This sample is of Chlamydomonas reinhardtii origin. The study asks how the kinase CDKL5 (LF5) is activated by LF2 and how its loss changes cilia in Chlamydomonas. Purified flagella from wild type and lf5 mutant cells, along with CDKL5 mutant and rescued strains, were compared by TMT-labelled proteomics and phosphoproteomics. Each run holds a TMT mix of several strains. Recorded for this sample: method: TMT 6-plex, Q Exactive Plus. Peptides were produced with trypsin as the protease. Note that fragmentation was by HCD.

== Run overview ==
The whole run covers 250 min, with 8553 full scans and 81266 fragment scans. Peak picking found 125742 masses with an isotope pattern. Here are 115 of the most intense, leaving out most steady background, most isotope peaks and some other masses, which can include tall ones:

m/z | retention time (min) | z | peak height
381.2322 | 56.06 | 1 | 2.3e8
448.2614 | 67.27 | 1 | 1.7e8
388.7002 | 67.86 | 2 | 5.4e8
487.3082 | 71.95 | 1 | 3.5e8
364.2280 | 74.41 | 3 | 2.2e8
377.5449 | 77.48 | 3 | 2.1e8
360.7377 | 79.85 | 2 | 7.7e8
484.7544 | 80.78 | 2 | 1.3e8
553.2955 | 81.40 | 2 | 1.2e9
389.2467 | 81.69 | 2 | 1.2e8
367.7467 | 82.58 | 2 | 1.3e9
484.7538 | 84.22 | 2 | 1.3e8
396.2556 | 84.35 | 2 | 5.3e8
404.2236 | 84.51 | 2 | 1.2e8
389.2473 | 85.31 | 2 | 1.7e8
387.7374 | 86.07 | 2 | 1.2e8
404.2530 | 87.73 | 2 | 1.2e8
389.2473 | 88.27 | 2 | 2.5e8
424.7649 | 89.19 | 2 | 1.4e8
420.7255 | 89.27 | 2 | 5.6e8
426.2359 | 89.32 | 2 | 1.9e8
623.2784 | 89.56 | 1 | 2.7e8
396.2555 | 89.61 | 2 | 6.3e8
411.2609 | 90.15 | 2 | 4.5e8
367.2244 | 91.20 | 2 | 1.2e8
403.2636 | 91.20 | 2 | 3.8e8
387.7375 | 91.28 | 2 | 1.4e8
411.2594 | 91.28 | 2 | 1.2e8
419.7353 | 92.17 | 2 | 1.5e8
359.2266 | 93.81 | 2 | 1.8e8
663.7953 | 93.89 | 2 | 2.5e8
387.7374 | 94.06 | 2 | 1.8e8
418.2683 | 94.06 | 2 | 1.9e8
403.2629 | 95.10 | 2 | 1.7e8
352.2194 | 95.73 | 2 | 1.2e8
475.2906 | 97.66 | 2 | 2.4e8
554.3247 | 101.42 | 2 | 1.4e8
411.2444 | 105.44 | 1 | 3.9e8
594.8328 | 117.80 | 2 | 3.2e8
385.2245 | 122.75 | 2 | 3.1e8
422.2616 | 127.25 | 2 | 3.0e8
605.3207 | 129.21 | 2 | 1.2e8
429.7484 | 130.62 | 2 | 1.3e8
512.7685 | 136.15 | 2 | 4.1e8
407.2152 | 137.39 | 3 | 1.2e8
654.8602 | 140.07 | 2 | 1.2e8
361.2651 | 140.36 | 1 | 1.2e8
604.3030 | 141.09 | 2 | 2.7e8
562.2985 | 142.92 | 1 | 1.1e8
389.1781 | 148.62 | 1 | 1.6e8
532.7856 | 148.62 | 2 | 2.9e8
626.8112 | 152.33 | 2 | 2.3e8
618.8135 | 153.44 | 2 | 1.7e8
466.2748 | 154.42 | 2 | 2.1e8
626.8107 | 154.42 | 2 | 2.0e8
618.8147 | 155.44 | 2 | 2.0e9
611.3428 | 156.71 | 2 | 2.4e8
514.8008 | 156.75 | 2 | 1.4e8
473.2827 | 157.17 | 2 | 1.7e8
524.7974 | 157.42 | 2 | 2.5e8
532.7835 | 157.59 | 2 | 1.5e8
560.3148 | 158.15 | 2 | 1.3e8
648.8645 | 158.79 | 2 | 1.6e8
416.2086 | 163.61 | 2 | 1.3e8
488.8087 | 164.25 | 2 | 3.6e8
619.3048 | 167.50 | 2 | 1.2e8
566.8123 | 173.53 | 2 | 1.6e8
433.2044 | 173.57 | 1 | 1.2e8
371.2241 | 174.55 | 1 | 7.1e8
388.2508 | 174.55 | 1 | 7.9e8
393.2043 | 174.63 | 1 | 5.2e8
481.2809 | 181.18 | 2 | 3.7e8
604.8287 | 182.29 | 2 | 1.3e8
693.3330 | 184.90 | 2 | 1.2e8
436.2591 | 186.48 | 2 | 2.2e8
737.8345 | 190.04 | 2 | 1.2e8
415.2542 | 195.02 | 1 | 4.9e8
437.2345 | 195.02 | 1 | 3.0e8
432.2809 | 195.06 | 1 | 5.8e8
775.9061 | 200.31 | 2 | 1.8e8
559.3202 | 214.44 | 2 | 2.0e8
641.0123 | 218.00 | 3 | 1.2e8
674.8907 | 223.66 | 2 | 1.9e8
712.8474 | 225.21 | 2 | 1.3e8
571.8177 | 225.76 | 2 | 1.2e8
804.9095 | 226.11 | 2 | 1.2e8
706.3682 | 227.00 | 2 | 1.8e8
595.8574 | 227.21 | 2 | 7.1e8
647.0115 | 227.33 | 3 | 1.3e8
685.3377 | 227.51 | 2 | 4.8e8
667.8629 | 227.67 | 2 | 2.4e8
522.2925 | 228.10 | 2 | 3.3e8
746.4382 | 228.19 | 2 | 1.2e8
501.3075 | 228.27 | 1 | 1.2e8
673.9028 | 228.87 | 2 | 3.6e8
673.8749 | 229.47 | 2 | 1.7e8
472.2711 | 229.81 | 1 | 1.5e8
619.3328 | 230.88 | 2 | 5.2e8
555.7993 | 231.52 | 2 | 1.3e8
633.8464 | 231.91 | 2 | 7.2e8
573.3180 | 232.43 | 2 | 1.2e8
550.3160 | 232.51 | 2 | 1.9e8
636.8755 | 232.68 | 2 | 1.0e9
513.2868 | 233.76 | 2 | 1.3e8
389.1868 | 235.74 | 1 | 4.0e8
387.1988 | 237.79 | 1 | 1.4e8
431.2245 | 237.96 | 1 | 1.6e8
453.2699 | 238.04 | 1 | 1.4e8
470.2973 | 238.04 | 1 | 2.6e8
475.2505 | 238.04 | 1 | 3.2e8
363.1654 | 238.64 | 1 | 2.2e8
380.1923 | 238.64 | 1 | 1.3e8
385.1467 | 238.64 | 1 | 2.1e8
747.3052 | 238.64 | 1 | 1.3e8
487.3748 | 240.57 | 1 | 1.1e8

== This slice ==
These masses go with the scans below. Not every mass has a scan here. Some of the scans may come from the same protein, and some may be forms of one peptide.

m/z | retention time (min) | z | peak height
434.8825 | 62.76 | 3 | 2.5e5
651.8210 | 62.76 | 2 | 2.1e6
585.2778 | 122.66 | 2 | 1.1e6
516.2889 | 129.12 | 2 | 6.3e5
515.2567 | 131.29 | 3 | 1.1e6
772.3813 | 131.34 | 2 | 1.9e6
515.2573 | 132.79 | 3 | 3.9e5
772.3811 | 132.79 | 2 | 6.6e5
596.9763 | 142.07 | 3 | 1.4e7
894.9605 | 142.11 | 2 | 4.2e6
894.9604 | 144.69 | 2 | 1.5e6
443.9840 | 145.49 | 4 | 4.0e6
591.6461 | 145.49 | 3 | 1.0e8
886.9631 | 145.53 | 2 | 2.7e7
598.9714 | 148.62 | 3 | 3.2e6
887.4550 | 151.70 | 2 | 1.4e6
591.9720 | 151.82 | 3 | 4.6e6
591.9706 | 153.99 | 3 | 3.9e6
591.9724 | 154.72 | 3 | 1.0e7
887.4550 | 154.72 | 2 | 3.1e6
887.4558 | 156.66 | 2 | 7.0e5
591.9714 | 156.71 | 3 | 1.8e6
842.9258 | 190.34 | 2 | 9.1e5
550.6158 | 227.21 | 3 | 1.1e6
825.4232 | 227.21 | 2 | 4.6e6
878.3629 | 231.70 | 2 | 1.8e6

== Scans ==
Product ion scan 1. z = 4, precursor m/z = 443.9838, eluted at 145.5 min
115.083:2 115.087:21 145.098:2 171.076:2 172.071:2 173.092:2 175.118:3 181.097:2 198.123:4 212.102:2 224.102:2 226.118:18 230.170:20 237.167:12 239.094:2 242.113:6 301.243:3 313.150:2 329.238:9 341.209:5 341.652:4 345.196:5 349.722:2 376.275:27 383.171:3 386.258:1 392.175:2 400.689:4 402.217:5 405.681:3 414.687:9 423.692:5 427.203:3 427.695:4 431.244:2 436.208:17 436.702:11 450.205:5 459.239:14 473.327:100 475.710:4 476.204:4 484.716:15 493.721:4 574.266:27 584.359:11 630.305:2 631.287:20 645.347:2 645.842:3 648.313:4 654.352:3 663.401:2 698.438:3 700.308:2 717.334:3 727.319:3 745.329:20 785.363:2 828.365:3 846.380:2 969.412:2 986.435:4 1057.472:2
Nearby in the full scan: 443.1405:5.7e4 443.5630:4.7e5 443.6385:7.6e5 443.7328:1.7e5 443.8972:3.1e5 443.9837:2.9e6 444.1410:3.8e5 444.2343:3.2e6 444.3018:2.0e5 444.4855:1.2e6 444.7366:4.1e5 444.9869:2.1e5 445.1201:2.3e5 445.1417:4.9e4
Proposed sequence: [+229.1629]-DGGDGNTASAPQPK[+229.1629]
Confidence: 99%
Lower-ranked matches: n/a
From: Fungal lipase-type domain-containing protein (CHLRE_09g390615v5, A0A2K3DE56)
Explained peaks:
- y1, 376.28
- y2, 473.33
- y2^2, 237.17
- y4, 698.44
- y4^2, 349.72
- b1, 345.20
- b2, 402.22
- b3, 459.24
- b4, 574.27
- b5, 631.29
- b6, 745.33
- b7, 846.38
- y3-NH3, 584.36
- y4-NH3^2, 341.21
- b6-H2O, 727.32
- b7-H2O, 828.37
- b9-H2O, 986.44
- b10-H2O, 1057.47
- a3, 431.24
- a6, 717.33
- int. TA-CO, 145.10
- int. GN, 172.07
- int. TA, 173.09
- int. PQ-CO, 198.12
- int. PQ, 226.12
- whole tag, 230.17

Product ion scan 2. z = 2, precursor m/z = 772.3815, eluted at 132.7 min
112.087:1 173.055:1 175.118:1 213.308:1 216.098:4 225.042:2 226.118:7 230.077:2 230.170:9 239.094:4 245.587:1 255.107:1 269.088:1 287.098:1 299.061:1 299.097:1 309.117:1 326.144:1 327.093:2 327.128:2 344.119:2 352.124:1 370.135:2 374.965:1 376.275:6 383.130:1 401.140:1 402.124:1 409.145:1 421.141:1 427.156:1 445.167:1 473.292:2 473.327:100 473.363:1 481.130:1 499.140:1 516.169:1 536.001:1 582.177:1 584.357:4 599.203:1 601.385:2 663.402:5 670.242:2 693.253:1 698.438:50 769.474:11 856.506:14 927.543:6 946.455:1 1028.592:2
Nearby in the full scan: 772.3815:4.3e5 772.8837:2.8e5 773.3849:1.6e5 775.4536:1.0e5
Compared with scan 1, this peptide measures about 229.16 Da lighter. The peaks in common include scan 1's y1, y2 and y4. Moved by the same mass: scan 1's b2 to 173.06, b3 to 230.08, b5 to 402.12, b6 to 516.17.
Proposed sequence: DGGDGNTASAPQPK[+229.1629]
Confidence: 99%
Lower-ranked matches: n/a
From: Fungal lipase-type domain-containing protein (CHLRE_09g390615v5, A0A2K3DE56)
Explained peaks:
- y1, 376.28
- y2, 473.33
- y3, 601.39
- y4, 698.44
- y5, 769.47
- y6, 856.51
- y7, 927.54
- y8, 1028.59
- b2, 173.06
- b3, 230.08
- b5, 402.12
- b6, 516.17
- y3-NH3, 584.36
- b4-H2O, 327.09
- b6-NH3, 499.14
- b7-H2O, 599.20
- b8-H2O, 670.24
- int. NT, 216.10
- int. PQ, 226.12
- int. DGN, 287.10
- int. GDGN, 344.12
- whole tag, 230.17

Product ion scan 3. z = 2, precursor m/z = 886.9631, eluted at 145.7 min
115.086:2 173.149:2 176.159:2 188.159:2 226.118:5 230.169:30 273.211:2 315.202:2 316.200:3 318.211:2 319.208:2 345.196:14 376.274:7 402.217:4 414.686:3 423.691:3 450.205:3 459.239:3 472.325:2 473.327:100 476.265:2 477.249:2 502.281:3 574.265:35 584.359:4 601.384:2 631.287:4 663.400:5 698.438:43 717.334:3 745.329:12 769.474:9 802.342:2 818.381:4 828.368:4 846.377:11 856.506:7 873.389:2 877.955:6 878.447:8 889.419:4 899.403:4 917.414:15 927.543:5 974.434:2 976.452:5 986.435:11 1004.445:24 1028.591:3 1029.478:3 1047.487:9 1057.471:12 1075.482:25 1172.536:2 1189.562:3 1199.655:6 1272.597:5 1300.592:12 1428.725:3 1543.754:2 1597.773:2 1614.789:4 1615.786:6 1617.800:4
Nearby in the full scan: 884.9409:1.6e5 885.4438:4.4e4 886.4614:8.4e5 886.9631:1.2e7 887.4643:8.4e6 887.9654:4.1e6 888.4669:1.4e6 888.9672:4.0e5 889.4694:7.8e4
Same neutral mass as scan 1, at another charge and at about the same time. Recurring here: that scan's b3, b4, b5, b6, b7, y1, y2 and y4.
Proposed sequence: [+229.1629]-DGGDGNTASAPQPK[+229.1629]
Confidence: 99%
Lower-ranked matches: n/a
From: Fungal lipase-type domain-containing protein (CHLRE_09g390615v5, A0A2K3DE56)
Explained peaks:
- y1, 376.27
- y2, 473.33
- y3, 601.38
- y4, 698.44
- y5, 769.47
- y6, 856.51
- y7, 927.54
- y8, 1028.59
- y10, 1199.66
- y13, 1428.73
- b1, 345.20
- b2, 402.22
- b3, 459.24
- b4, 574.27
- b5, 631.29
- b6, 745.33
- b7, 846.38
- b8, 917.41
- b9, 1004.45
- b10, 1075.48
- b11, 1172.54
- b12, 1300.59
- y3-NH3, 584.36
- b7-H2O, 828.37
- b8-H2O, 899.40
- b9-H2O, 986.44
- b10-H2O, 1057.47
- a6, 717.33
- a7, 818.38
- a8, 889.42
- a9, 976.45
- a10, 1047.49
- a12, 1272.60
- precursor-H2O^2, 877.96
- precursor-NH3^2, 878.45
- int. PQ, 226.12
- whole tag, 230.17

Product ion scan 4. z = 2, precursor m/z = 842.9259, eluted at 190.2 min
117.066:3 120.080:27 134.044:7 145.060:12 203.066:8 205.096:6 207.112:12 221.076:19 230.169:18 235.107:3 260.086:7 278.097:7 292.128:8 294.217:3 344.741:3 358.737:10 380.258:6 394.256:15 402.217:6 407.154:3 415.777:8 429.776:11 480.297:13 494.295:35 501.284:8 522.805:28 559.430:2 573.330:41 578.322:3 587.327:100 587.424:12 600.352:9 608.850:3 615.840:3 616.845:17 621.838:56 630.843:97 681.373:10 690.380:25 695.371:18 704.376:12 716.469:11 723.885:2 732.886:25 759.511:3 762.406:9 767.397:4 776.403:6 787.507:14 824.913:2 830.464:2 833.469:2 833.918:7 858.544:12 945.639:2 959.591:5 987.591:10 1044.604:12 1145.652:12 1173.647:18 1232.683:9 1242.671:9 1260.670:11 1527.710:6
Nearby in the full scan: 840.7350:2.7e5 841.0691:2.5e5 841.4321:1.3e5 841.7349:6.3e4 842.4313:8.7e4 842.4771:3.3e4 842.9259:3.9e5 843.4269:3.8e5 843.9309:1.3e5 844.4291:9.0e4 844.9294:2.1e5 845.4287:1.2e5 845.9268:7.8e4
Proposed sequence: [+229.1629]-K[+229.1629]EAAEGESFGSD
Confidence: 99%
Lower-ranked matches: n/a
From: Fungal lipase-type domain-containing protein (CHLRE_09g390615v5, A0A2K3DE56)
Explained peaks:
- y1, 134.04
- y2, 221.08
- y3, 278.10
- b1, 587.42
- b2, 716.47
- b3, 787.51
- b4, 858.54
- b5, 987.59
- b6, 1044.60
- b6^2, 522.81
- b7, 1173.65
- b7^2, 587.33
- b8, 1260.67
- b8^2, 630.84
- b9^2, 704.38
- b10^2, 732.89
- b11^2, 776.40
- y2-H2O, 203.07
- y3-H2O, 260.09
- y4-H2O, 407.15
- b7-H2O^2, 578.32
- b8-H2O, 1242.67
- b8-H2O^2, 621.84
- b9-H2O^2, 695.37
- b10-H2O^2, 723.89
- b11-H2O^2, 767.40
- a1, 559.43
- a3, 759.51
- a5, 959.59
- a7, 1145.65
- a8, 1232.68
- precursor-H2O^2, 833.92
- int. GS-CO, 117.07
- int. GS, 145.06
- int. FG, 205.10
- int. SF-CO, 207.11
- int. SF, 235.11
- int. SFG, 292.13
- Imm-F, 120.08
- whole tag, 230.17

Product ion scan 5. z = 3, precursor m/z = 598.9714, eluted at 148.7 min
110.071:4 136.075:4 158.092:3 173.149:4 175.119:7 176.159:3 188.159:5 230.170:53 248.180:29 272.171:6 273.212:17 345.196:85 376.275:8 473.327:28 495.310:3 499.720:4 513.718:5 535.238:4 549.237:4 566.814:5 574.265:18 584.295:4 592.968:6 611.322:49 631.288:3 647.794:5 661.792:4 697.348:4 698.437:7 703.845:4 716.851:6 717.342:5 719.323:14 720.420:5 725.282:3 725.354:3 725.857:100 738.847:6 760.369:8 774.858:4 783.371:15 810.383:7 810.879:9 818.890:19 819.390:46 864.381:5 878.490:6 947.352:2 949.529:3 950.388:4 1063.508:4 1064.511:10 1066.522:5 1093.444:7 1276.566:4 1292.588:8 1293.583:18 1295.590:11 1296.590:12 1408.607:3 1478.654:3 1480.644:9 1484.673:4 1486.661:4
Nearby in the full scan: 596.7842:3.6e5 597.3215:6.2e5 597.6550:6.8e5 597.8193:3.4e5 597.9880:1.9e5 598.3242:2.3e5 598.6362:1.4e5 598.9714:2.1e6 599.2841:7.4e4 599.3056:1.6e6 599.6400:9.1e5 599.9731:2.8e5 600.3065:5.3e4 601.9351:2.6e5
Proposed sequence: unknown

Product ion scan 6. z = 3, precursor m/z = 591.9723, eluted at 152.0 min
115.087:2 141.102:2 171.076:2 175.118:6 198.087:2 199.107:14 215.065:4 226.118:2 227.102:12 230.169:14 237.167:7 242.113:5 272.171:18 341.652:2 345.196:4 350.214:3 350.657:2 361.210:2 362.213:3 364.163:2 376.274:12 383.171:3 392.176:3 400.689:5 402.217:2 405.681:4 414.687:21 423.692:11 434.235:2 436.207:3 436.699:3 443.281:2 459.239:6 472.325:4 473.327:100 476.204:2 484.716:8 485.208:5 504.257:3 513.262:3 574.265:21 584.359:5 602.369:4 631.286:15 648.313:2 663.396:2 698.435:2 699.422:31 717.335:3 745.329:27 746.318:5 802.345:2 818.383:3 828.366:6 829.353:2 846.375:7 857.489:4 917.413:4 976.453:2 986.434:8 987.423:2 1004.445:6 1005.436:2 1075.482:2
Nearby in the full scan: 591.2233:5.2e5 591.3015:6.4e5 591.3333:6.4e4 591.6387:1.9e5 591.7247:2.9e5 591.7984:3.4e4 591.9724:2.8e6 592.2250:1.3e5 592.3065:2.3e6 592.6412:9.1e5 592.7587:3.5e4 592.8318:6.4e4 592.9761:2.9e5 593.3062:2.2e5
Against scan 3, this peptide measures about 0.98 Da heavier. The peaks in common include scan 3's b5, b6, b7, b8, b9, b10, y1 and y2. Shifted by that mass: that scan's y3 to 602.37, y4 to 699.42, y6 to 857.49.
Proposed sequence: [+229.1629]-DGGDGNTASAPQ[+0.9840]PK[+229.1629]
Confidence: 99%
Lower-ranked matches: n/a
From: Fungal lipase-type domain-containing protein (CHLRE_09g390615v5, A0A2K3DE56)
Explained peaks:
- y1, 376.27
- y2, 473.33
- y2^2, 237.17
- y3, 602.37
- y4, 699.42
- y4^2, 350.21
- y6, 857.49
- b1, 345.20
- b2, 402.22
- b3, 459.24
- b4, 574.27
- b5, 631.29
- b6, 745.33
- b7, 846.38
- b8, 917.41
- b9, 1004.45
- b10, 1075.48
- y3-H2O, 584.36
- b7-H2O, 828.37
- b7-NH3, 829.35
- b9-H2O, 986.43
- b9-NH3, 987.42
- a6, 717.34
- a7, 818.38
- a9, 976.45
- int. PQ[+0.9840]-CO, 199.11
- int. PQ[+0.9840], 227.10
- whole tag, 230.17

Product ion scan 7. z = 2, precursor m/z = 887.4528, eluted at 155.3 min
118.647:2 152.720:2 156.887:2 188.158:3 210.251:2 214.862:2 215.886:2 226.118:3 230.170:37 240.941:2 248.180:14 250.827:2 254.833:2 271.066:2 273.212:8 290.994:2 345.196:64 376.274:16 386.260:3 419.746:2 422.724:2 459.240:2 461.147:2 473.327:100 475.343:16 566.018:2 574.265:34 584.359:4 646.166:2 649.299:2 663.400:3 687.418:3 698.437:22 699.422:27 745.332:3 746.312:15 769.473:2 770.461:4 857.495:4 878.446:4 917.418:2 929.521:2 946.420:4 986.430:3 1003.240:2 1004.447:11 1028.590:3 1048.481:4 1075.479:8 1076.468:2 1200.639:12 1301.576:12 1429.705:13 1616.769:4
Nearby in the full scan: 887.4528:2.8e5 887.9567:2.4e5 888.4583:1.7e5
The same neutral mass as scan 6, in a different charge state, but 3 min later. The peaks in common include scan 6's b6, b8, b9, b10, y1, y2, y4 and y6.
Proposed sequence: [+229.1629]-DGGDGNTASAPQ[+0.9840]PK[+229.1629]
Confidence: 98%
Lower-ranked matches: n/a
From: Fungal lipase-type domain-containing protein (CHLRE_09g390615v5, A0A2K3DE56)
Explained peaks:
- y1, 376.27
- y2, 473.33
- y4, 699.42
- y5, 770.46
- y6, 857.50
- y10, 1200.64
- y13, 1429.71
- b1, 345.20
- b3, 459.24
- b4, 574.27
- b6, 745.33
- b8, 917.42
- b9, 1004.45
- b10, 1075.48
- b12, 1301.58
- y3-H2O, 584.36
- b9-H2O, 986.43
- precursor-H2O^2, 878.45
- whole tag, 230.17

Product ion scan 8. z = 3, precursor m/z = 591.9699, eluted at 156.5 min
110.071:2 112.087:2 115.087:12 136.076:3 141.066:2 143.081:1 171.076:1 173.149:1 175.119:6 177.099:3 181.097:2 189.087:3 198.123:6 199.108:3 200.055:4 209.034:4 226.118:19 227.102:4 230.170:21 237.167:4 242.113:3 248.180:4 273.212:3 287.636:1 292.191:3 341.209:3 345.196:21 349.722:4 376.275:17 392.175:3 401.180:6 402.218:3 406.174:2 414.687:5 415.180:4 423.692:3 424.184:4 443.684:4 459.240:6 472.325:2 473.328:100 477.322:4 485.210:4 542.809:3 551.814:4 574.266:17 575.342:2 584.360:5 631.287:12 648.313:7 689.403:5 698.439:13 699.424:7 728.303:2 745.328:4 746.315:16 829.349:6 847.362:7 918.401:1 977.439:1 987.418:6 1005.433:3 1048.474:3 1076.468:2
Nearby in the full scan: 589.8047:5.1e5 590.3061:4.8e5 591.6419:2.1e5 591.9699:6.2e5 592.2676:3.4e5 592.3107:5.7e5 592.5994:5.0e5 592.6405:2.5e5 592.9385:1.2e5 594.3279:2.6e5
The same neutral mass as scan 7, in a different charge state. A modification may sit on another residue here, which would move the fragments between the two sites. Recurring here: scan 7's b1, b3, b4, y1 and y2.
Proposed sequence: [+229.1629]-DGGDGN[+0.9840]TASAPQPK[+229.1629]
Confidence: 98%
Lower-ranked matches: n/a
From: Fungal lipase-type domain-containing protein (CHLRE_09g390615v5, A0A2K3DE56)
Explained peaks:
- y1, 376.28
- y2, 473.33
- y2^2, 237.17
- y4, 698.44
- y4^2, 349.72
- b1, 345.20
- b2, 402.22
- b3, 459.24
- b4, 574.27
- b5, 631.29
- b6, 746.32
- b7, 847.36
- b8, 918.40
- b9, 1005.43
- b10, 1076.47
- y3-NH3, 584.36
- y4-NH3^2, 341.21
- b6-H2O, 728.30
- b7-H2O, 829.35
- b9-H2O, 987.42
- a9, 977.44
- a10, 1048.47
- int. PQ-CO, 198.12
- int. PQ, 226.12
- whole tag, 230.17

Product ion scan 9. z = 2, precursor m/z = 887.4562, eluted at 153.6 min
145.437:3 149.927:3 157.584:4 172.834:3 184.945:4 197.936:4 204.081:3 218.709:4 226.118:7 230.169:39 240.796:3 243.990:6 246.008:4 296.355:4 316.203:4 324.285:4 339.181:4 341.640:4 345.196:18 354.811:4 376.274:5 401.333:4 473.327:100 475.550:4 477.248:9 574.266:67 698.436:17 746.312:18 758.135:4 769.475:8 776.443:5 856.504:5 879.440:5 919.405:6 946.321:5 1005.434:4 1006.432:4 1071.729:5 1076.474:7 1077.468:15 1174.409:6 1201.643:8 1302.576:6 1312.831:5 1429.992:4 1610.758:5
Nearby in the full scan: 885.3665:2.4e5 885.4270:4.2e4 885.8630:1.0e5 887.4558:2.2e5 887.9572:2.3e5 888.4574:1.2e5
The same neutral mass as scan 6, at another charge, but 2 min later. A modification may sit on another residue here, which would move the fragments between the two sites. Shared peaks include that scan's b1, b4, y1 and y2.
Proposed sequence: [+229.1629]-DGGDGN[+0.9840]TASAPQPK[+229.1629]
Confidence: 98%
Lower-ranked matches: n/a
From: Fungal lipase-type domain-containing protein (CHLRE_09g390615v5, A0A2K3DE56)
Explained peaks:
- y1, 376.27
- y2, 473.33
- y4, 698.44
- y5, 769.48
- y6, 856.50
- b1, 345.20
- b4, 574.27
- b6, 746.31
- b9, 1005.43
- b10, 1076.47
- int. PQ, 226.12
- whole tag, 230.17
- b9 isotope, 1006.43

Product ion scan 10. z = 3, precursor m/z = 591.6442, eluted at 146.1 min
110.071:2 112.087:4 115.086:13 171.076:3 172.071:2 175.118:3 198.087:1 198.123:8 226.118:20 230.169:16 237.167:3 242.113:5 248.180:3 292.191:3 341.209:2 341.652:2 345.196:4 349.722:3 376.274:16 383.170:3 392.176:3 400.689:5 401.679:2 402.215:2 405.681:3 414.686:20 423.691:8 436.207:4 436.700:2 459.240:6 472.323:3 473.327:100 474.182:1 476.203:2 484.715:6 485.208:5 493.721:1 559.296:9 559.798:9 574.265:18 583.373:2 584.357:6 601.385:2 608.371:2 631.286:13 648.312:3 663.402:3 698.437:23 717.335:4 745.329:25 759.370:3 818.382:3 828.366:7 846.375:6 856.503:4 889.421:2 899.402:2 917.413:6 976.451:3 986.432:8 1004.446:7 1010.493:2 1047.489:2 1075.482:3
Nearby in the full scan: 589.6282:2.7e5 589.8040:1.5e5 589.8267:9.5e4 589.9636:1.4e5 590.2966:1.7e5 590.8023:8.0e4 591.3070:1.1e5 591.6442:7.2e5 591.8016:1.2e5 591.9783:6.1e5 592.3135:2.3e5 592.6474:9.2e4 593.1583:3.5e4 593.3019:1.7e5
The same neutral mass as scan 3, in a different charge state and at about the same time. Shared peaks include that scan's b8, b9, b10, y1, y2, y3, y4 and y6.
Proposed sequence: [+229.1629]-DGGDGNTASAPQPK[+229.1629]
Confidence: 99%
Lower-ranked matches: n/a
From: Fungal lipase-type domain-containing protein (CHLRE_09g390615v5, A0A2K3DE56)
Explained peaks:
- y1, 376.27
- y2, 473.33
- y2^2, 237.17
- y3, 601.39
- y4, 698.44
- y4^2, 349.72
- y6, 856.50
- b1, 345.20
- b2, 402.22
- b3, 459.24
- b4, 574.27
- b5, 631.29
- b6, 745.33
- b7, 846.38
- b8, 917.41
- b9, 1004.45
- b10, 1075.48
- y3-H2O, 583.37
- y3-NH3, 584.36
- y4-NH3^2, 341.21
- b7-H2O, 828.37
- b8-H2O, 899.40
- b9-H2O, 986.43
- a6, 717.34
- a7, 818.38
- a8, 889.42
- a9, 976.45
- a10, 1047.49
- int. GN, 172.07
- int. PQ-CO, 198.12
- int. PQ, 226.12
- whole tag, 230.17

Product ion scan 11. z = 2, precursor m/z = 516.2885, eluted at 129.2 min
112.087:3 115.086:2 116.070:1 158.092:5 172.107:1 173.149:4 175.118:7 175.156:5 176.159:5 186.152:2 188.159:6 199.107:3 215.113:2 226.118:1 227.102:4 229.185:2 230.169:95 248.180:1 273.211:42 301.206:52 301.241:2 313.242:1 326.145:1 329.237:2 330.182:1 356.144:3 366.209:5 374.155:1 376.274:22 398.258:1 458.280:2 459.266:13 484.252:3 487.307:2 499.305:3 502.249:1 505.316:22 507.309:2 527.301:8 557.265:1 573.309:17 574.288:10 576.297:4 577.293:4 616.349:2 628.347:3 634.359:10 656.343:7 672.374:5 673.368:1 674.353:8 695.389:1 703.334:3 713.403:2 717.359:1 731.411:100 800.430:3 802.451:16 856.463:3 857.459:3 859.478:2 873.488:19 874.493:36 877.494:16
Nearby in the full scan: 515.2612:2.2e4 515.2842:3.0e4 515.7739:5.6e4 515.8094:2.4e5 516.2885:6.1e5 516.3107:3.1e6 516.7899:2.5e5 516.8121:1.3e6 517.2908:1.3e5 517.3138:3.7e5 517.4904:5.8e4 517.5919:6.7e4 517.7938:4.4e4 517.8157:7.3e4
Proposed sequence: [+229.1629]-VEDVQGR
Confidence: 90%
Lower-ranked matches: n/a
From: Small ribosomal subunit protein eS1 (CHLREDRAFT_168484, A8HS48)
Explained peaks:
- y1, 175.12
- y4, 459.27
- y5, 574.29
- y6, 703.33
- b1, 329.24
- b2, 458.28
- b3, 573.31
- b4, 672.37
- b5, 800.43
- b6, 857.46
- y1-NH3, 158.09
- y2-NH3, 215.11
- y5-NH3, 557.27
- a1, 301.24
- Imm-R-NH3, 112.09
- whole tag, 230.17

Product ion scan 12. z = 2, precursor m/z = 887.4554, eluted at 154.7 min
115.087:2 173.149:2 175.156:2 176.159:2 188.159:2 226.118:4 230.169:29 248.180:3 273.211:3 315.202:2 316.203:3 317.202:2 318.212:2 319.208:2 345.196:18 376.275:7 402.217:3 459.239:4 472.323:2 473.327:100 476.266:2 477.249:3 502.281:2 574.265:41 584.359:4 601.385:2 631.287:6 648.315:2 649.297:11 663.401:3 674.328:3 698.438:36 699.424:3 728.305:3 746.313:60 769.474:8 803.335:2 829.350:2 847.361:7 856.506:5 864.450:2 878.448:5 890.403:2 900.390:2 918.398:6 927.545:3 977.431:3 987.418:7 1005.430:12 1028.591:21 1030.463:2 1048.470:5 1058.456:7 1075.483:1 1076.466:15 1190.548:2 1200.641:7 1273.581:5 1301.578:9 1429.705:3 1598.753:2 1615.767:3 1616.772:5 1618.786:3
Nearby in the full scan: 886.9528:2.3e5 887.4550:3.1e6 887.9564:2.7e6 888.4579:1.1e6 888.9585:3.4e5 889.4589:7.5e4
The same neutral mass as scan 6, at another charge, but 3 min later. A modification may sit on another residue here, which would move the fragments between the two sites. Recurring here: scan 6's b1, b2, b3, b4, b5, y1 and y2.
Proposed sequence: [+229.1629]-DGGDGN[+0.9840]TASAPQPK[+229.1629]
Confidence: 99%
Lower-ranked matches: n/a
From: Fungal lipase-type domain-containing protein (CHLRE_09g390615v5, A0A2K3DE56)
Explained peaks:
- y1, 376.28
- y2, 473.33
- y3, 601.39
- y4, 698.44
- y5, 769.47
- y6, 856.51
- y7, 927.55
- y8, 1028.59
- y10, 1200.64
- y13, 1429.71
- b1, 345.20
- b2, 402.22
- b3, 459.24
- b4, 574.27
- b5, 631.29
- b6, 746.31
- b7, 847.36
- b8, 918.40
- b9, 1005.43
- b10, 1076.47
- b12, 1301.58
- y3-NH3, 584.36
- b6-H2O, 728.31
- b7-H2O, 829.35
- b8-H2O, 900.39
- b9-H2O, 987.42
- b10-H2O, 1058.46
- a1, 317.20
- a8, 890.40
- a9, 977.43
- a10, 1048.47
- a12, 1273.58
- precursor-H2O^2, 878.45
- int. PQ, 226.12
- whole tag, 230.17

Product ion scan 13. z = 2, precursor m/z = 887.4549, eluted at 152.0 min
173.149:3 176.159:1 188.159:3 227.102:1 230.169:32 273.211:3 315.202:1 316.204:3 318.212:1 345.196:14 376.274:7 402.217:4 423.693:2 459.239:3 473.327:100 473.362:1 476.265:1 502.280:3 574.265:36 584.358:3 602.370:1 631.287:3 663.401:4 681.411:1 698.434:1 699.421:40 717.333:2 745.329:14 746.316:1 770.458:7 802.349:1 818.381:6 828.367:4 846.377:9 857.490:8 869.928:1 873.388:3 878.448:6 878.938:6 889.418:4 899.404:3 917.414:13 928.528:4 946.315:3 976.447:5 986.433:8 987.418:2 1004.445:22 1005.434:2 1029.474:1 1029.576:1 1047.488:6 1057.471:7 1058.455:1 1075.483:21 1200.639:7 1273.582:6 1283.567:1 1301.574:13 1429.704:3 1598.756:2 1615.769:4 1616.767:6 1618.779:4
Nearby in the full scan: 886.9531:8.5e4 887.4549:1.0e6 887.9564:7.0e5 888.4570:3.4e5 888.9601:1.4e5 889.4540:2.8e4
The same neutral mass as scan 6, at another charge and at about the same time. The peaks in common include that scan's b8, b9, b10, y1, y2, y3, y4 and y6.
Proposed sequence: [+229.1629]-DGGDGNTASAPQ[+0.9840]PK[+229.1629]
Confidence: 99%
Lower-ranked matches: n/a
From: Fungal lipase-type domain-containing protein (CHLRE_09g390615v5, A0A2K3DE56)
Explained peaks:
- y1, 376.27
- y2, 473.33
- y3, 602.37
- y4, 699.42
- y5, 770.46
- y6, 857.49
- y7, 928.53
- y8, 1029.58
- y10, 1200.64
- y13, 1429.70
- b1, 345.20
- b2, 402.22
- b3, 459.24
- b4, 574.27
- b5, 631.29
- b6, 745.33
- b7, 846.38
- b8, 917.41
- b9, 1004.45
- b10, 1075.48
- b12, 1301.57
- y3-H2O, 584.36
- y4-H2O, 681.41
- b7-H2O, 828.37
- b8-H2O, 899.40
- b9-H2O, 986.43
- b9-NH3, 987.42
- b10-H2O, 1057.47
- b10-NH3, 1058.46
- b12-H2O, 1283.57
- a6, 717.33
- a7, 818.38
- a8, 889.42
- a9, 976.45
- a10, 1047.49
- a12, 1273.58
- precursor-H2O^2, 878.45
- precursor-NH3^2, 878.94
- int. PQ[+0.9840], 227.10
- whole tag, 230.17

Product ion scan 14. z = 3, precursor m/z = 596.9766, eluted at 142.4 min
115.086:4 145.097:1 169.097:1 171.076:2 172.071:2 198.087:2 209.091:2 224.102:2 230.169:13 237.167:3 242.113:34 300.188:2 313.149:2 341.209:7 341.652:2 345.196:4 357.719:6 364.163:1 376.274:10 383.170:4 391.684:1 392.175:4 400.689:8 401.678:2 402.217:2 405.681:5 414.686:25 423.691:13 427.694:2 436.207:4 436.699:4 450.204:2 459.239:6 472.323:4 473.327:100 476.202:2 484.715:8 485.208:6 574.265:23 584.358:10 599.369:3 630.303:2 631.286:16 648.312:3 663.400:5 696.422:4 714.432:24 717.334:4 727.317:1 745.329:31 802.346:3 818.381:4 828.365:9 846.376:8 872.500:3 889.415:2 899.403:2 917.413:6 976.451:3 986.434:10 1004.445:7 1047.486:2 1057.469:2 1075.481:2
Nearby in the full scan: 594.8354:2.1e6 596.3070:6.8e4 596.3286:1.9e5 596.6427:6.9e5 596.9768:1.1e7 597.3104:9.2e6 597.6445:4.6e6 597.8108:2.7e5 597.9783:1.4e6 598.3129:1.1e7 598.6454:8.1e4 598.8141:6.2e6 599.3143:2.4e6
Compared with scan 3, the neutral mass is about 16.00 Da heavier. Shared peaks include that scan's b5, b6, b7, b8, b9, b10, y1 and y2. Moved by the same mass: scan 3's y4 to 714.43, y6 to 872.50.
Proposed sequence: [+229.1629]-DGGDGNTASAP[+15.9949]QPK[+229.1629]
Confidence: 75%
Lower-ranked matches: other (confidence 25%)
From: Fungal lipase-type domain-containing protein (CHLRE_09g390615v5, A0A2K3DE56), if the peptide is right
Explained peaks:
- y1, 376.27
- y2, 473.33
- y2^2, 237.17
- y4, 714.43
- y4^2, 357.72
- y6, 872.50
- b1, 345.20
- b2, 402.22
- b3, 459.24
- b4, 574.27
- b5, 631.29
- b6, 745.33
- b7, 846.38
- b8, 917.41
- b9, 1004.45
- b10, 1075.48
- y3-NH3, 584.36
- y4-H2O, 696.42
- b6-H2O, 727.32
- b7-H2O, 828.37
- b8-H2O, 899.40
- b9-H2O, 986.43
- b10-H2O, 1057.47
- a6, 717.33
- a7, 818.38
- a8, 889.42
- a9, 976.45
- a10, 1047.49
- int. GN, 172.07
- int. P[+15.9949]Q, 242.11
- int. AP[+15.9949]Q, 313.15
- whole tag, 230.17

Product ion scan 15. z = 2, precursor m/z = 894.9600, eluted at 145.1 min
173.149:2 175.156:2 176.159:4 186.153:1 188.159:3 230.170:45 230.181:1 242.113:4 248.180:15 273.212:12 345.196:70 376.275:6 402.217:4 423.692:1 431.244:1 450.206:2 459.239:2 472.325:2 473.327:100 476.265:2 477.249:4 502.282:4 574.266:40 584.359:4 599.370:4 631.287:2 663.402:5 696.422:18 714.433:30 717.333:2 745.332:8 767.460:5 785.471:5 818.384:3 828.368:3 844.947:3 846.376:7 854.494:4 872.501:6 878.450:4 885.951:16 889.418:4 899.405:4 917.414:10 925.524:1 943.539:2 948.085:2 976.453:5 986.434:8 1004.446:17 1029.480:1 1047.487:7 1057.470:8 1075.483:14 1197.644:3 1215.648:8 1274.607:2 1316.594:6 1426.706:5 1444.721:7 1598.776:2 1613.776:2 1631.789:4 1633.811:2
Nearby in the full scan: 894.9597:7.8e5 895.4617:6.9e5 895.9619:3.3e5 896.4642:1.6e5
Compared with scan 3, this peptide measures about 15.99 Da heavier. The peaks in common include scan 3's b5, b6, b7, b8, b9, b10, y1 and y2. Moved by the same mass: that scan's b12 to 1316.59, y4 to 714.43, y5 to 785.47, y6 to 872.50, y7 to 943.54.
Proposed sequence: [+229.1629]-DGGDGNTASAP[+15.9949]QPK[+229.1629]
Confidence: 75%
Lower-ranked matches: other (confidence 25%)
From: Fungal lipase-type domain-containing protein (CHLRE_09g390615v5, A0A2K3DE56), if the peptide is right
Explained peaks:
- y1, 376.28
- y2, 473.33
- y4, 714.43
- y5, 785.47
- y6, 872.50
- y7, 943.54
- y10, 1215.65
- y13, 1444.72
- b1, 345.20
- b2, 402.22
- b3, 459.24
- b4, 574.27
- b5, 631.29
- b6, 745.33
- b7, 846.38
- b8, 917.41
- b9, 1004.45
- b10, 1075.48
- b12, 1316.59
- y3-NH3, 584.36
- y4-H2O, 696.42
- y6-H2O, 854.49
- y7-H2O, 925.52
- y10-H2O, 1197.64
- y13-H2O, 1426.71
- b7-H2O, 828.37
- b8-H2O, 899.41
- b9-H2O, 986.43
- b10-H2O, 1057.47
- a3, 431.24
- a6, 717.33
- a7, 818.38
- a8, 889.42
- a9, 976.45
- a10, 1047.49
- precursor-H2O^2, 885.95
- int. P[+15.9949]Q, 242.11
- whole tag, 230.17

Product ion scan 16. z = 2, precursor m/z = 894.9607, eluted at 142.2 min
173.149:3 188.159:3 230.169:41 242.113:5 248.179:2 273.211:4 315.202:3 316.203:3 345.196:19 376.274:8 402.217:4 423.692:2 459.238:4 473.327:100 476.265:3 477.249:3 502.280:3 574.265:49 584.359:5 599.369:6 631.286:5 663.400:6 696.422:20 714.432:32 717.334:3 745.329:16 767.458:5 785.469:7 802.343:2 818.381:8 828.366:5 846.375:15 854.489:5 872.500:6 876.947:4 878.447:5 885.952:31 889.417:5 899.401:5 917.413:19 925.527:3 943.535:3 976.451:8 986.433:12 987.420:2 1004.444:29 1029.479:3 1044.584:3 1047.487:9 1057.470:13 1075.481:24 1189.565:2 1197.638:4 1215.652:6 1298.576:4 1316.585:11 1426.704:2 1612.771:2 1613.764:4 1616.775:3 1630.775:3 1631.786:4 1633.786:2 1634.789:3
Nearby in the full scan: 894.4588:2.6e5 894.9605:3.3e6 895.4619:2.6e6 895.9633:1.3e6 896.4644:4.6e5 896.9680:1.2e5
Against scan 3, the neutral mass is about 16.00 Da heavier. Shared peaks include that scan's b5, b6, b7, b8, b9, b10, y1 and y2. Shifted by that mass: scan 3's b12 to 1316.59, y4 to 714.43, y5 to 785.47, y6 to 872.50, y7 to 943.54.
Proposed sequence: [+229.1629]-DGGDGNTASAP[+15.9949]QPK[+229.1629]
Confidence: 75%
Lower-ranked matches: other (confidence 25%)
From: Fungal lipase-type domain-containing protein (CHLRE_09g390615v5, A0A2K3DE56), if the peptide is right
Explained peaks:
- y1, 376.27
- y2, 473.33
- y4, 714.43
- y5, 785.47
- y6, 872.50
- y7, 943.54
- y8, 1044.58
- y10, 1215.65
- b1, 345.20
- b2, 402.22
- b3, 459.24
- b4, 574.27
- b5, 631.29
- b6, 745.33
- b7, 846.38
- b8, 917.41
- b9, 1004.44
- b10, 1075.48
- b12, 1316.59
- y3-NH3, 584.36
- y4-H2O, 696.42
- y6-H2O, 854.49
- y7-H2O, 925.53
- y10-H2O, 1197.64
- y13-H2O, 1426.70
- b7-H2O, 828.37
- b8-H2O, 899.40
- b9-H2O, 986.43
- b9-NH3, 987.42
- b10-H2O, 1057.47
- b12-H2O, 1298.58
- a6, 717.33
- a7, 818.38
- a8, 889.42
- a9, 976.45
- a10, 1047.49
- precursor-H2O^2, 885.95
- int. P[+15.9949]Q, 242.11
- whole tag, 230.17

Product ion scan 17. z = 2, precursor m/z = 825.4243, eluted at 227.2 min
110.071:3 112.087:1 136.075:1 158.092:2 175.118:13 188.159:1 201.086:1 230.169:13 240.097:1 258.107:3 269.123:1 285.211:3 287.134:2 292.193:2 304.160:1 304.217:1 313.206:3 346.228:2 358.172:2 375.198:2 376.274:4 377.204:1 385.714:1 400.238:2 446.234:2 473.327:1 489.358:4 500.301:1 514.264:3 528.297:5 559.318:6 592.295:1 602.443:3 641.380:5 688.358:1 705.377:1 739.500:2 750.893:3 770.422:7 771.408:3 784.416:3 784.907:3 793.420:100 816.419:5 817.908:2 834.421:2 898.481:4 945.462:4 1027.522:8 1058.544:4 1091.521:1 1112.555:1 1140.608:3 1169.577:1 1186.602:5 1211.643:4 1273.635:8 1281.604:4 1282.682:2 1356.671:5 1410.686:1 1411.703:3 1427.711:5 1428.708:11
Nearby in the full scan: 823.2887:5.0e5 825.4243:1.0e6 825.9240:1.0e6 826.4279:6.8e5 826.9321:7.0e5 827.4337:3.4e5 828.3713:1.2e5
Proposed sequence: [+229.1629]-M[+15.9949]SQLEQELAAER
Confidence: 99%
Lower-ranked matches: n/a
From: Uncharacterized protein (CHLRE_26g757047v5, A0A2K3CN18)
Explained peaks:
- y1, 175.12
- y2, 304.16
- y3, 375.20
- y4, 446.23
- y5, 559.32
- y6, 688.36
- y7, 816.42
- y8, 945.46
- y9, 1058.54
- y10, 1186.60
- y11, 1273.64
- b1, 377.20
- b3, 592.30
- b4, 705.38
- b5, 834.42
- b7, 1091.52
- y1-NH3, 158.09
- y2-NH3, 287.13
- y3-NH3, 358.17
- y10-NH3, 1169.58
- b2-CH4SO, 400.24
- b3-CH4SO, 528.30
- b4-CH4SO, 641.38
- b5-CH4SO, 770.42
- b6-CH4SO, 898.48
- b7-CH4SO, 1027.52
- b8-CH4SO, 1140.61
- b9-CH4SO, 1211.64
- b10-CH4SO, 1282.68
- precursor-CH4SO^2, 793.42
- Imm-R-NH3, 112.09
- whole tag, 230.17

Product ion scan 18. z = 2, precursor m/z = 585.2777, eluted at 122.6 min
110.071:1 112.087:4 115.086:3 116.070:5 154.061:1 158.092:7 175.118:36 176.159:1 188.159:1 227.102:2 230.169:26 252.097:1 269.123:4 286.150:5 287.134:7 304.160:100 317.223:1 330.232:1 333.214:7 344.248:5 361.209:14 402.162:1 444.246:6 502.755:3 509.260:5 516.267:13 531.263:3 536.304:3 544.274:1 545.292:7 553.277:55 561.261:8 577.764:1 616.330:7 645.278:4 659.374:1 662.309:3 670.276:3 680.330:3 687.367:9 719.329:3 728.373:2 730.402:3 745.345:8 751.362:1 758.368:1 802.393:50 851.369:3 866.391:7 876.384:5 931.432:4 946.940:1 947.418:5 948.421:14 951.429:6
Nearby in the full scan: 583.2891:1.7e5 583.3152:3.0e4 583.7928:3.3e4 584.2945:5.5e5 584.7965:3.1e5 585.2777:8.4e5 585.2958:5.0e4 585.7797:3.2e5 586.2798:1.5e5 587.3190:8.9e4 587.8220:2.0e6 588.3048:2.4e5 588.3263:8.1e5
Proposed sequence: [+229.1629]-MM[+15.9949]TAADER
Confidence: 98%
Lower-ranked matches: n/a
From: Uncharacterized protein (CHLRE_26g757047v5, A0A2K3CN18)
Explained peaks:
- y1, 175.12
- y2, 304.16
- y5, 561.26
- y6, 662.31
- b1, 361.21
- b4, 680.33
- b5, 751.36
- b6, 866.39
- y1-NH3, 158.09
- y2-H2O, 286.15
- y2-NH3, 287.13
- y3-NH3, 402.16
- y6-NH3, 645.28
- y7-CH4SO, 745.35
- b2-CH4SO, 444.25
- b3-CH4SO, 545.29
- b4-CH4SO, 616.33
- b5-CH4SO, 687.37
- b6-CH4SO, 802.39
- b7-CH4SO, 931.43
- a1, 333.21
- precursor-CH4SO^2, 553.28
- Imm-R-NH3, 112.09
- whole tag, 230.17

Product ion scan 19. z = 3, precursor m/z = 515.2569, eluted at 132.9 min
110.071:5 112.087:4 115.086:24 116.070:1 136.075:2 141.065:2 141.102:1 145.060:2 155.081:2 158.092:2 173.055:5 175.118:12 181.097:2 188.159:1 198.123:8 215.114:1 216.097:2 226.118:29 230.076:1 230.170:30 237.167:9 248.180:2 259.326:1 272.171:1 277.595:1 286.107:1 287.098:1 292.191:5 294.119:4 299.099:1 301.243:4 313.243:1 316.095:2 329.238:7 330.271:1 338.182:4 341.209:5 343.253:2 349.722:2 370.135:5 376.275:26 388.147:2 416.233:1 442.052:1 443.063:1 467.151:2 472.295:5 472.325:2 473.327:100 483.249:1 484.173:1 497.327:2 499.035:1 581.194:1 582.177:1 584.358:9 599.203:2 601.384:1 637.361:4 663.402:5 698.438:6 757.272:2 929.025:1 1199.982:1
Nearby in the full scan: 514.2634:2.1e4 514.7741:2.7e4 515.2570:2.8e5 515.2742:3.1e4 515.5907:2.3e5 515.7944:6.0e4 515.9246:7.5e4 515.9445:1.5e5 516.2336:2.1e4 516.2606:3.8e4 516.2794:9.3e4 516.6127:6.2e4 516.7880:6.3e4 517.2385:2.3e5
Same neutral mass as scan 2, in a different charge state and at about the same time. Shared peaks include that scan's b2, b3, y1, y2, y3 and y4.
Proposed sequence: DGGDGNTASAPQPK[+229.1629]
Confidence: 90%
Lower-ranked matches: n/a
From: Fungal lipase-type domain-containing protein (CHLRE_09g390615v5, A0A2K3DE56)
Explained peaks:
- y1, 376.28
- y2, 473.33
- y2^2, 237.17
- y3, 601.38
- y4, 698.44
- y4^2, 349.72
- b2, 173.06
- b3, 230.08
- y3-NH3, 584.36
- y4-NH3^2, 341.21
- b7-H2O, 599.20
- b9-H2O, 757.27
- a2, 145.06
- int. PQ-CO, 198.12
- int. NT, 216.10
- int. PQ, 226.12
- int. DGN, 287.10
- int. DGNT, 388.15
- whole tag, 230.17

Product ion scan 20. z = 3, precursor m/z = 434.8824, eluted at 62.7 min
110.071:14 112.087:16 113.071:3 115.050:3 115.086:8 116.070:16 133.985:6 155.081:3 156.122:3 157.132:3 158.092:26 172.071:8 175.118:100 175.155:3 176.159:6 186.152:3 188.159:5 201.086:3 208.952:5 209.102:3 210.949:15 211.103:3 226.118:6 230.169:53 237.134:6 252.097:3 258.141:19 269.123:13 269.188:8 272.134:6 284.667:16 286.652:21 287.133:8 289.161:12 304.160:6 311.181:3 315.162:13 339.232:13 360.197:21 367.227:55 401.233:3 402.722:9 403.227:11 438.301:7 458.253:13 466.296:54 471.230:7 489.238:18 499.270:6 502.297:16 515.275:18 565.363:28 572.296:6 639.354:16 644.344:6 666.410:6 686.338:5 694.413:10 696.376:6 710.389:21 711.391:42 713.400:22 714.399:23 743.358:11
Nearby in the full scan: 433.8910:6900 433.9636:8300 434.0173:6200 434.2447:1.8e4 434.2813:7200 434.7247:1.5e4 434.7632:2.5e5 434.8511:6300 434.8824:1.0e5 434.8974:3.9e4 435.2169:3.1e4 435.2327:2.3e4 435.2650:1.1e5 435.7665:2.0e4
Proposed sequence: [+229.1629]-GGGGGGGGGAEAGGR
Confidence: 99%
Lower-ranked matches: n/a
From: Uncharacterized protein (CHLRE_26g757047v5, A0A2K3CN18)
Explained peaks:
- y1, 175.12
- y3, 289.16
- y4, 360.20
- y5, 489.24
- b3, 401.23
- b4, 458.25
- b5, 515.28
- b6, 572.30
- b8, 686.34
- b9, 743.36
- y1-NH3, 158.09
- y3-NH3, 272.13
- y5-H2O, 471.23
- int. GGG, 172.07
- Imm-R-NH3, 112.09
- whole tag, 230.17

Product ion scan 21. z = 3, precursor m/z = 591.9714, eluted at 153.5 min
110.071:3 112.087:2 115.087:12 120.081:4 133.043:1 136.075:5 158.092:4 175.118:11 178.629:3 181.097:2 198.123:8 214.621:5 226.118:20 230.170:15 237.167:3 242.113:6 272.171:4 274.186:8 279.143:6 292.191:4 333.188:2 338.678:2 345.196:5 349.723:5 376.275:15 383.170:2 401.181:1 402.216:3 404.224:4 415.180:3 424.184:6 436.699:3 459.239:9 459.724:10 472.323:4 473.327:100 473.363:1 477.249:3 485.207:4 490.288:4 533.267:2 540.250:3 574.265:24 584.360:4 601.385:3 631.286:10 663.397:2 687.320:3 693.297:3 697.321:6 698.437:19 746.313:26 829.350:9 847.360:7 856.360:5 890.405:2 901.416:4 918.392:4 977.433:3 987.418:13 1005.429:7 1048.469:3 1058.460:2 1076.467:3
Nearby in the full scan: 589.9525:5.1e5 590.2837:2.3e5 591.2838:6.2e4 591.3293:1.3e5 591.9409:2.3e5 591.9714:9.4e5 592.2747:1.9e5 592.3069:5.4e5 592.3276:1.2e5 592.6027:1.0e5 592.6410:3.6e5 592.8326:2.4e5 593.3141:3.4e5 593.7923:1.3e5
The same neutral mass as scan 7, at another charge, but 2 min earlier. A modification may sit on another residue here, which would move the fragments between the two sites. Recurring here: scan 7's b1, b3, b4, y1 and y2.
Proposed sequence: [+229.1629]-DGGDGN[+0.9840]TASAPQPK[+229.1629]
Confidence: 99%
Lower-ranked matches: n/a
From: Fungal lipase-type domain-containing protein (CHLRE_09g390615v5, A0A2K3DE56)
Explained peaks:
- y1, 376.28
- y2, 473.33
- y2^2, 237.17
- y3, 601.39
- y4, 698.44
- y4^2, 349.72
- b1, 345.20
- b2, 402.22
- b3, 459.24
- b4, 574.27
- b5, 631.29
- b6, 746.31
- b7, 847.36
- b8, 918.39
- b9, 1005.43
- b10, 1076.47
- y3-NH3, 584.36
- b7-H2O, 829.35
- b9-H2O, 987.42
- b10-H2O, 1058.46
- a8, 890.41
- a9, 977.43
- a10, 1048.47
- int. PQ-CO, 198.12
- int. PQ, 226.12
- whole tag, 230.17

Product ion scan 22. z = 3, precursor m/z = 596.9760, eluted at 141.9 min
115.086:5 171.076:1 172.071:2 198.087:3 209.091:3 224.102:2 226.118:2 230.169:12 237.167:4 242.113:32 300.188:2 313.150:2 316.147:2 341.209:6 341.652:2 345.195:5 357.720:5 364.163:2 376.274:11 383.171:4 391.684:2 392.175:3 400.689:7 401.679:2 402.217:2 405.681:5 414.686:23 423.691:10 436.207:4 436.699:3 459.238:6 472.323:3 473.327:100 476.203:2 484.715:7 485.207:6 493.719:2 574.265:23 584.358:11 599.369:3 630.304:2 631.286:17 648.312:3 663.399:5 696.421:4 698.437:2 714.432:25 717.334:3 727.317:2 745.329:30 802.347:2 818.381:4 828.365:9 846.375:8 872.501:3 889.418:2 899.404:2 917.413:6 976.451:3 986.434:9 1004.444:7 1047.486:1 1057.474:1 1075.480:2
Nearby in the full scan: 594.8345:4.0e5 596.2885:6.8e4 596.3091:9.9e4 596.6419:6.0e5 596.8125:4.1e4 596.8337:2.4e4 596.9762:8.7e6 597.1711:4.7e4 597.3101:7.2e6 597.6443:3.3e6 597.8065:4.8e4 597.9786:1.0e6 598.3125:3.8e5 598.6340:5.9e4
Compared with scan 3, this peptide measures about 15.99 Da heavier. Recurring here: that scan's b5, b6, b7, b8, b9, b10, y1 and y2. Moved by the same mass: that scan's y4 to 714.43, y6 to 872.50.
Proposed sequence: [+229.1629]-DGGDGNTASAP[+15.9949]QPK[+229.1629]
Confidence: 75%
Lower-ranked matches: other (confidence 25%)
From: Fungal lipase-type domain-containing protein (CHLRE_09g390615v5, A0A2K3DE56), if the peptide is right
Explained peaks:
- y1, 376.27
- y2, 473.33
- y2^2, 237.17
- y4, 714.43
- y4^2, 357.72
- y6, 872.50
- b1, 345.20
- b2, 402.22
- b3, 459.24
- b4, 574.27
- b5, 631.29
- b6, 745.33
- b7, 846.38
- b8, 917.41
- b9, 1004.44
- b10, 1075.48
- y3-NH3, 584.36
- y4-H2O, 696.42
- b6-H2O, 727.32
- b7-H2O, 828.37
- b8-H2O, 899.40
- b9-H2O, 986.43
- b10-H2O, 1057.47
- a6, 717.33
- a7, 818.38
- a8, 889.42
- a9, 976.45
- a10, 1047.49
- int. GN, 172.07
- int. QP, 226.12
- int. P[+15.9949]Q, 242.11
- int. AP[+15.9949]Q, 313.15
- whole tag, 230.17

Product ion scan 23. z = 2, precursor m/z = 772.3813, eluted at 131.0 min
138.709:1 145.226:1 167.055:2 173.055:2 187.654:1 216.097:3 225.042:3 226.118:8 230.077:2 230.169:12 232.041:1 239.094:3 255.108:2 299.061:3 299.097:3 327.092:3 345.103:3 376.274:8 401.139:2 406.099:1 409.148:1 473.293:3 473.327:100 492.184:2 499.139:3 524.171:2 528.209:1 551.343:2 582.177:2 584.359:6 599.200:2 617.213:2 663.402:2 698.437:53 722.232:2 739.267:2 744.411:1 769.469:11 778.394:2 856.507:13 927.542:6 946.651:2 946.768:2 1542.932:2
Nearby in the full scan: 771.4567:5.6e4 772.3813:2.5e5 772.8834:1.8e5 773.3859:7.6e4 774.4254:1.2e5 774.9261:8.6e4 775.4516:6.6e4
Same precursor as scan 2, but 2 min earlier. The peaks in common include that scan's b2, b3, y1, y2, y4, y5, y6 and y7.
Proposed sequence: DGGDGNTASAPQPK[+229.1629]
Confidence: 99%
Lower-ranked matches: n/a
From: Fungal lipase-type domain-containing protein (CHLRE_09g390615v5, A0A2K3DE56)
Explained peaks:
- y1, 376.27
- y2, 473.33
- y4, 698.44
- y5, 769.47
- y6, 856.51
- y7, 927.54
- b2, 173.06
- b3, 230.08
- b4, 345.10
- b7, 617.21
- y3-NH3, 584.36
- b4-H2O, 327.09
- b6-NH3, 499.14
- b7-H2O, 599.20
- int. NT, 216.10
- int. PQ, 226.12
- whole tag, 230.17

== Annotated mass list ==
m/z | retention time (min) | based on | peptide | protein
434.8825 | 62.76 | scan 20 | [+229.1629]-GGGGGGGGGAEAGGR | Uncharacterized protein (A0A2K3CN18)
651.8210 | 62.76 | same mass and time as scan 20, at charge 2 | [+229.1629]-GGGGGGGGGAEAGGR | Uncharacterized protein (A0A2K3CN18)
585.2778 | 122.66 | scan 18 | [+229.1629]-MM[+15.9949]TAADER | Uncharacterized protein (A0A2K3CN18)
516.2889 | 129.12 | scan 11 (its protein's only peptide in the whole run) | [+229.1629]-VEDVQGR | CHLREDRAFT_168484 (rests on one peptide)
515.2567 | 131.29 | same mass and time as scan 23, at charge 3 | DGGDGNTASAPQPK[+229.1629] | Fungal lipase-type domain-containing protein (A0A2K3DE56)
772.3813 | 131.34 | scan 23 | DGGDGNTASAPQPK[+229.1629] | Fungal lipase-type domain-containing protein (A0A2K3DE56)
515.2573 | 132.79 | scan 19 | DGGDGNTASAPQPK[+229.1629] | Fungal lipase-type domain-containing protein (A0A2K3DE56)
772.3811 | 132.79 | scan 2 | DGGDGNTASAPQPK[+229.1629] | Fungal lipase-type domain-containing protein (A0A2K3DE56)
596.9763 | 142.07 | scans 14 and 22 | [+229.1629]-DGGDGNTASAP[+15.9949]QPK[+229.1629] (uncertain) | Fungal lipase-type domain-containing protein (A0A2K3DE56), if the peptide is right
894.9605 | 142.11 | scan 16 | [+229.1629]-DGGDGNTASAP[+15.9949]QPK[+229.1629] (uncertain) | Fungal lipase-type domain-containing protein (A0A2K3DE56), if the peptide is right
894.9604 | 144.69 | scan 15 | [+229.1629]-DGGDGNTASAP[+15.9949]QPK[+229.1629] (uncertain) | Fungal lipase-type domain-containing protein (A0A2K3DE56), if the peptide is right
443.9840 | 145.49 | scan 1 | [+229.1629]-DGGDGNTASAPQPK[+229.1629] | Fungal lipase-type domain-containing protein (A0A2K3DE56)
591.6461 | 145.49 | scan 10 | [+229.1629]-DGGDGNTASAPQPK[+229.1629] | Fungal lipase-type domain-containing protein (A0A2K3DE56)
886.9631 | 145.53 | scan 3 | [+229.1629]-DGGDGNTASAPQPK[+229.1629] | Fungal lipase-type domain-containing protein (A0A2K3DE56)
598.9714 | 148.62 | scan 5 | unknown | -
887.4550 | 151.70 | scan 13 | [+229.1629]-DGGDGNTASAPQ[+0.9840]PK[+229.1629] | Fungal lipase-type domain-containing protein (A0A2K3DE56)
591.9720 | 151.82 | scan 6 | [+229.1629]-DGGDGNTASAPQ[+0.9840]PK[+229.1629] | Fungal lipase-type domain-containing protein (A0A2K3DE56)
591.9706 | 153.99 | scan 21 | [+229.1629]-DGGDGN[+0.9840]TASAPQPK[+229.1629] | Fungal lipase-type domain-containing protein (A0A2K3DE56)
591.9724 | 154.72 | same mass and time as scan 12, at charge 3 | [+229.1629]-DGGDGN[+0.9840]TASAPQPK[+229.1629] | Fungal lipase-type domain-containing protein (A0A2K3DE56)
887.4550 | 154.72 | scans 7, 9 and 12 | [+229.1629]-DGGDGN[+0.9840]TASAPQPK[+229.1629] | Fungal lipase-type domain-containing protein (A0A2K3DE56)
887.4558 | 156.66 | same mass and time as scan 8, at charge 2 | [+229.1629]-DGGDGN[+0.9840]TASAPQPK[+229.1629] | Fungal lipase-type domain-containing protein (A0A2K3DE56)
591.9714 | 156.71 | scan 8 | [+229.1629]-DGGDGN[+0.9840]TASAPQPK[+229.1629] | Fungal lipase-type domain-containing protein (A0A2K3DE56)
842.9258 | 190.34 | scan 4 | [+229.1629]-K[+229.1629]EAAEGESFGSD | Fungal lipase-type domain-containing protein (A0A2K3DE56)
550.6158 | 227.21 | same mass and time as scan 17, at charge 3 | [+229.1629]-M[+15.9949]SQLEQELAAER | Uncharacterized protein (A0A2K3CN18)
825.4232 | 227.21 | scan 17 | [+229.1629]-M[+15.9949]SQLEQELAAER | Uncharacterized protein (A0A2K3CN18)
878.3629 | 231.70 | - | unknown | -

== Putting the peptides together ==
- Scans 1, 2, 3, 4, 6, 7, 8, 9, 10, 12, 13, 19, 21 and 23: 2 peptides of Fungal lipase-type domain-containing protein (CHLRE_09g390615v5, A0A2K3DE56). These scans cover residues 11-36 of its 483 residues. Scans 14, 15, 16 and 22 may belong here too.
- Scans 17, 18 and 20: 3 peptides of Uncharacterized protein (CHLRE_26g757047v5, A0A2K3CN18). These scans cover residues 1-8, 89-100 and 120-134 of its 134 residues.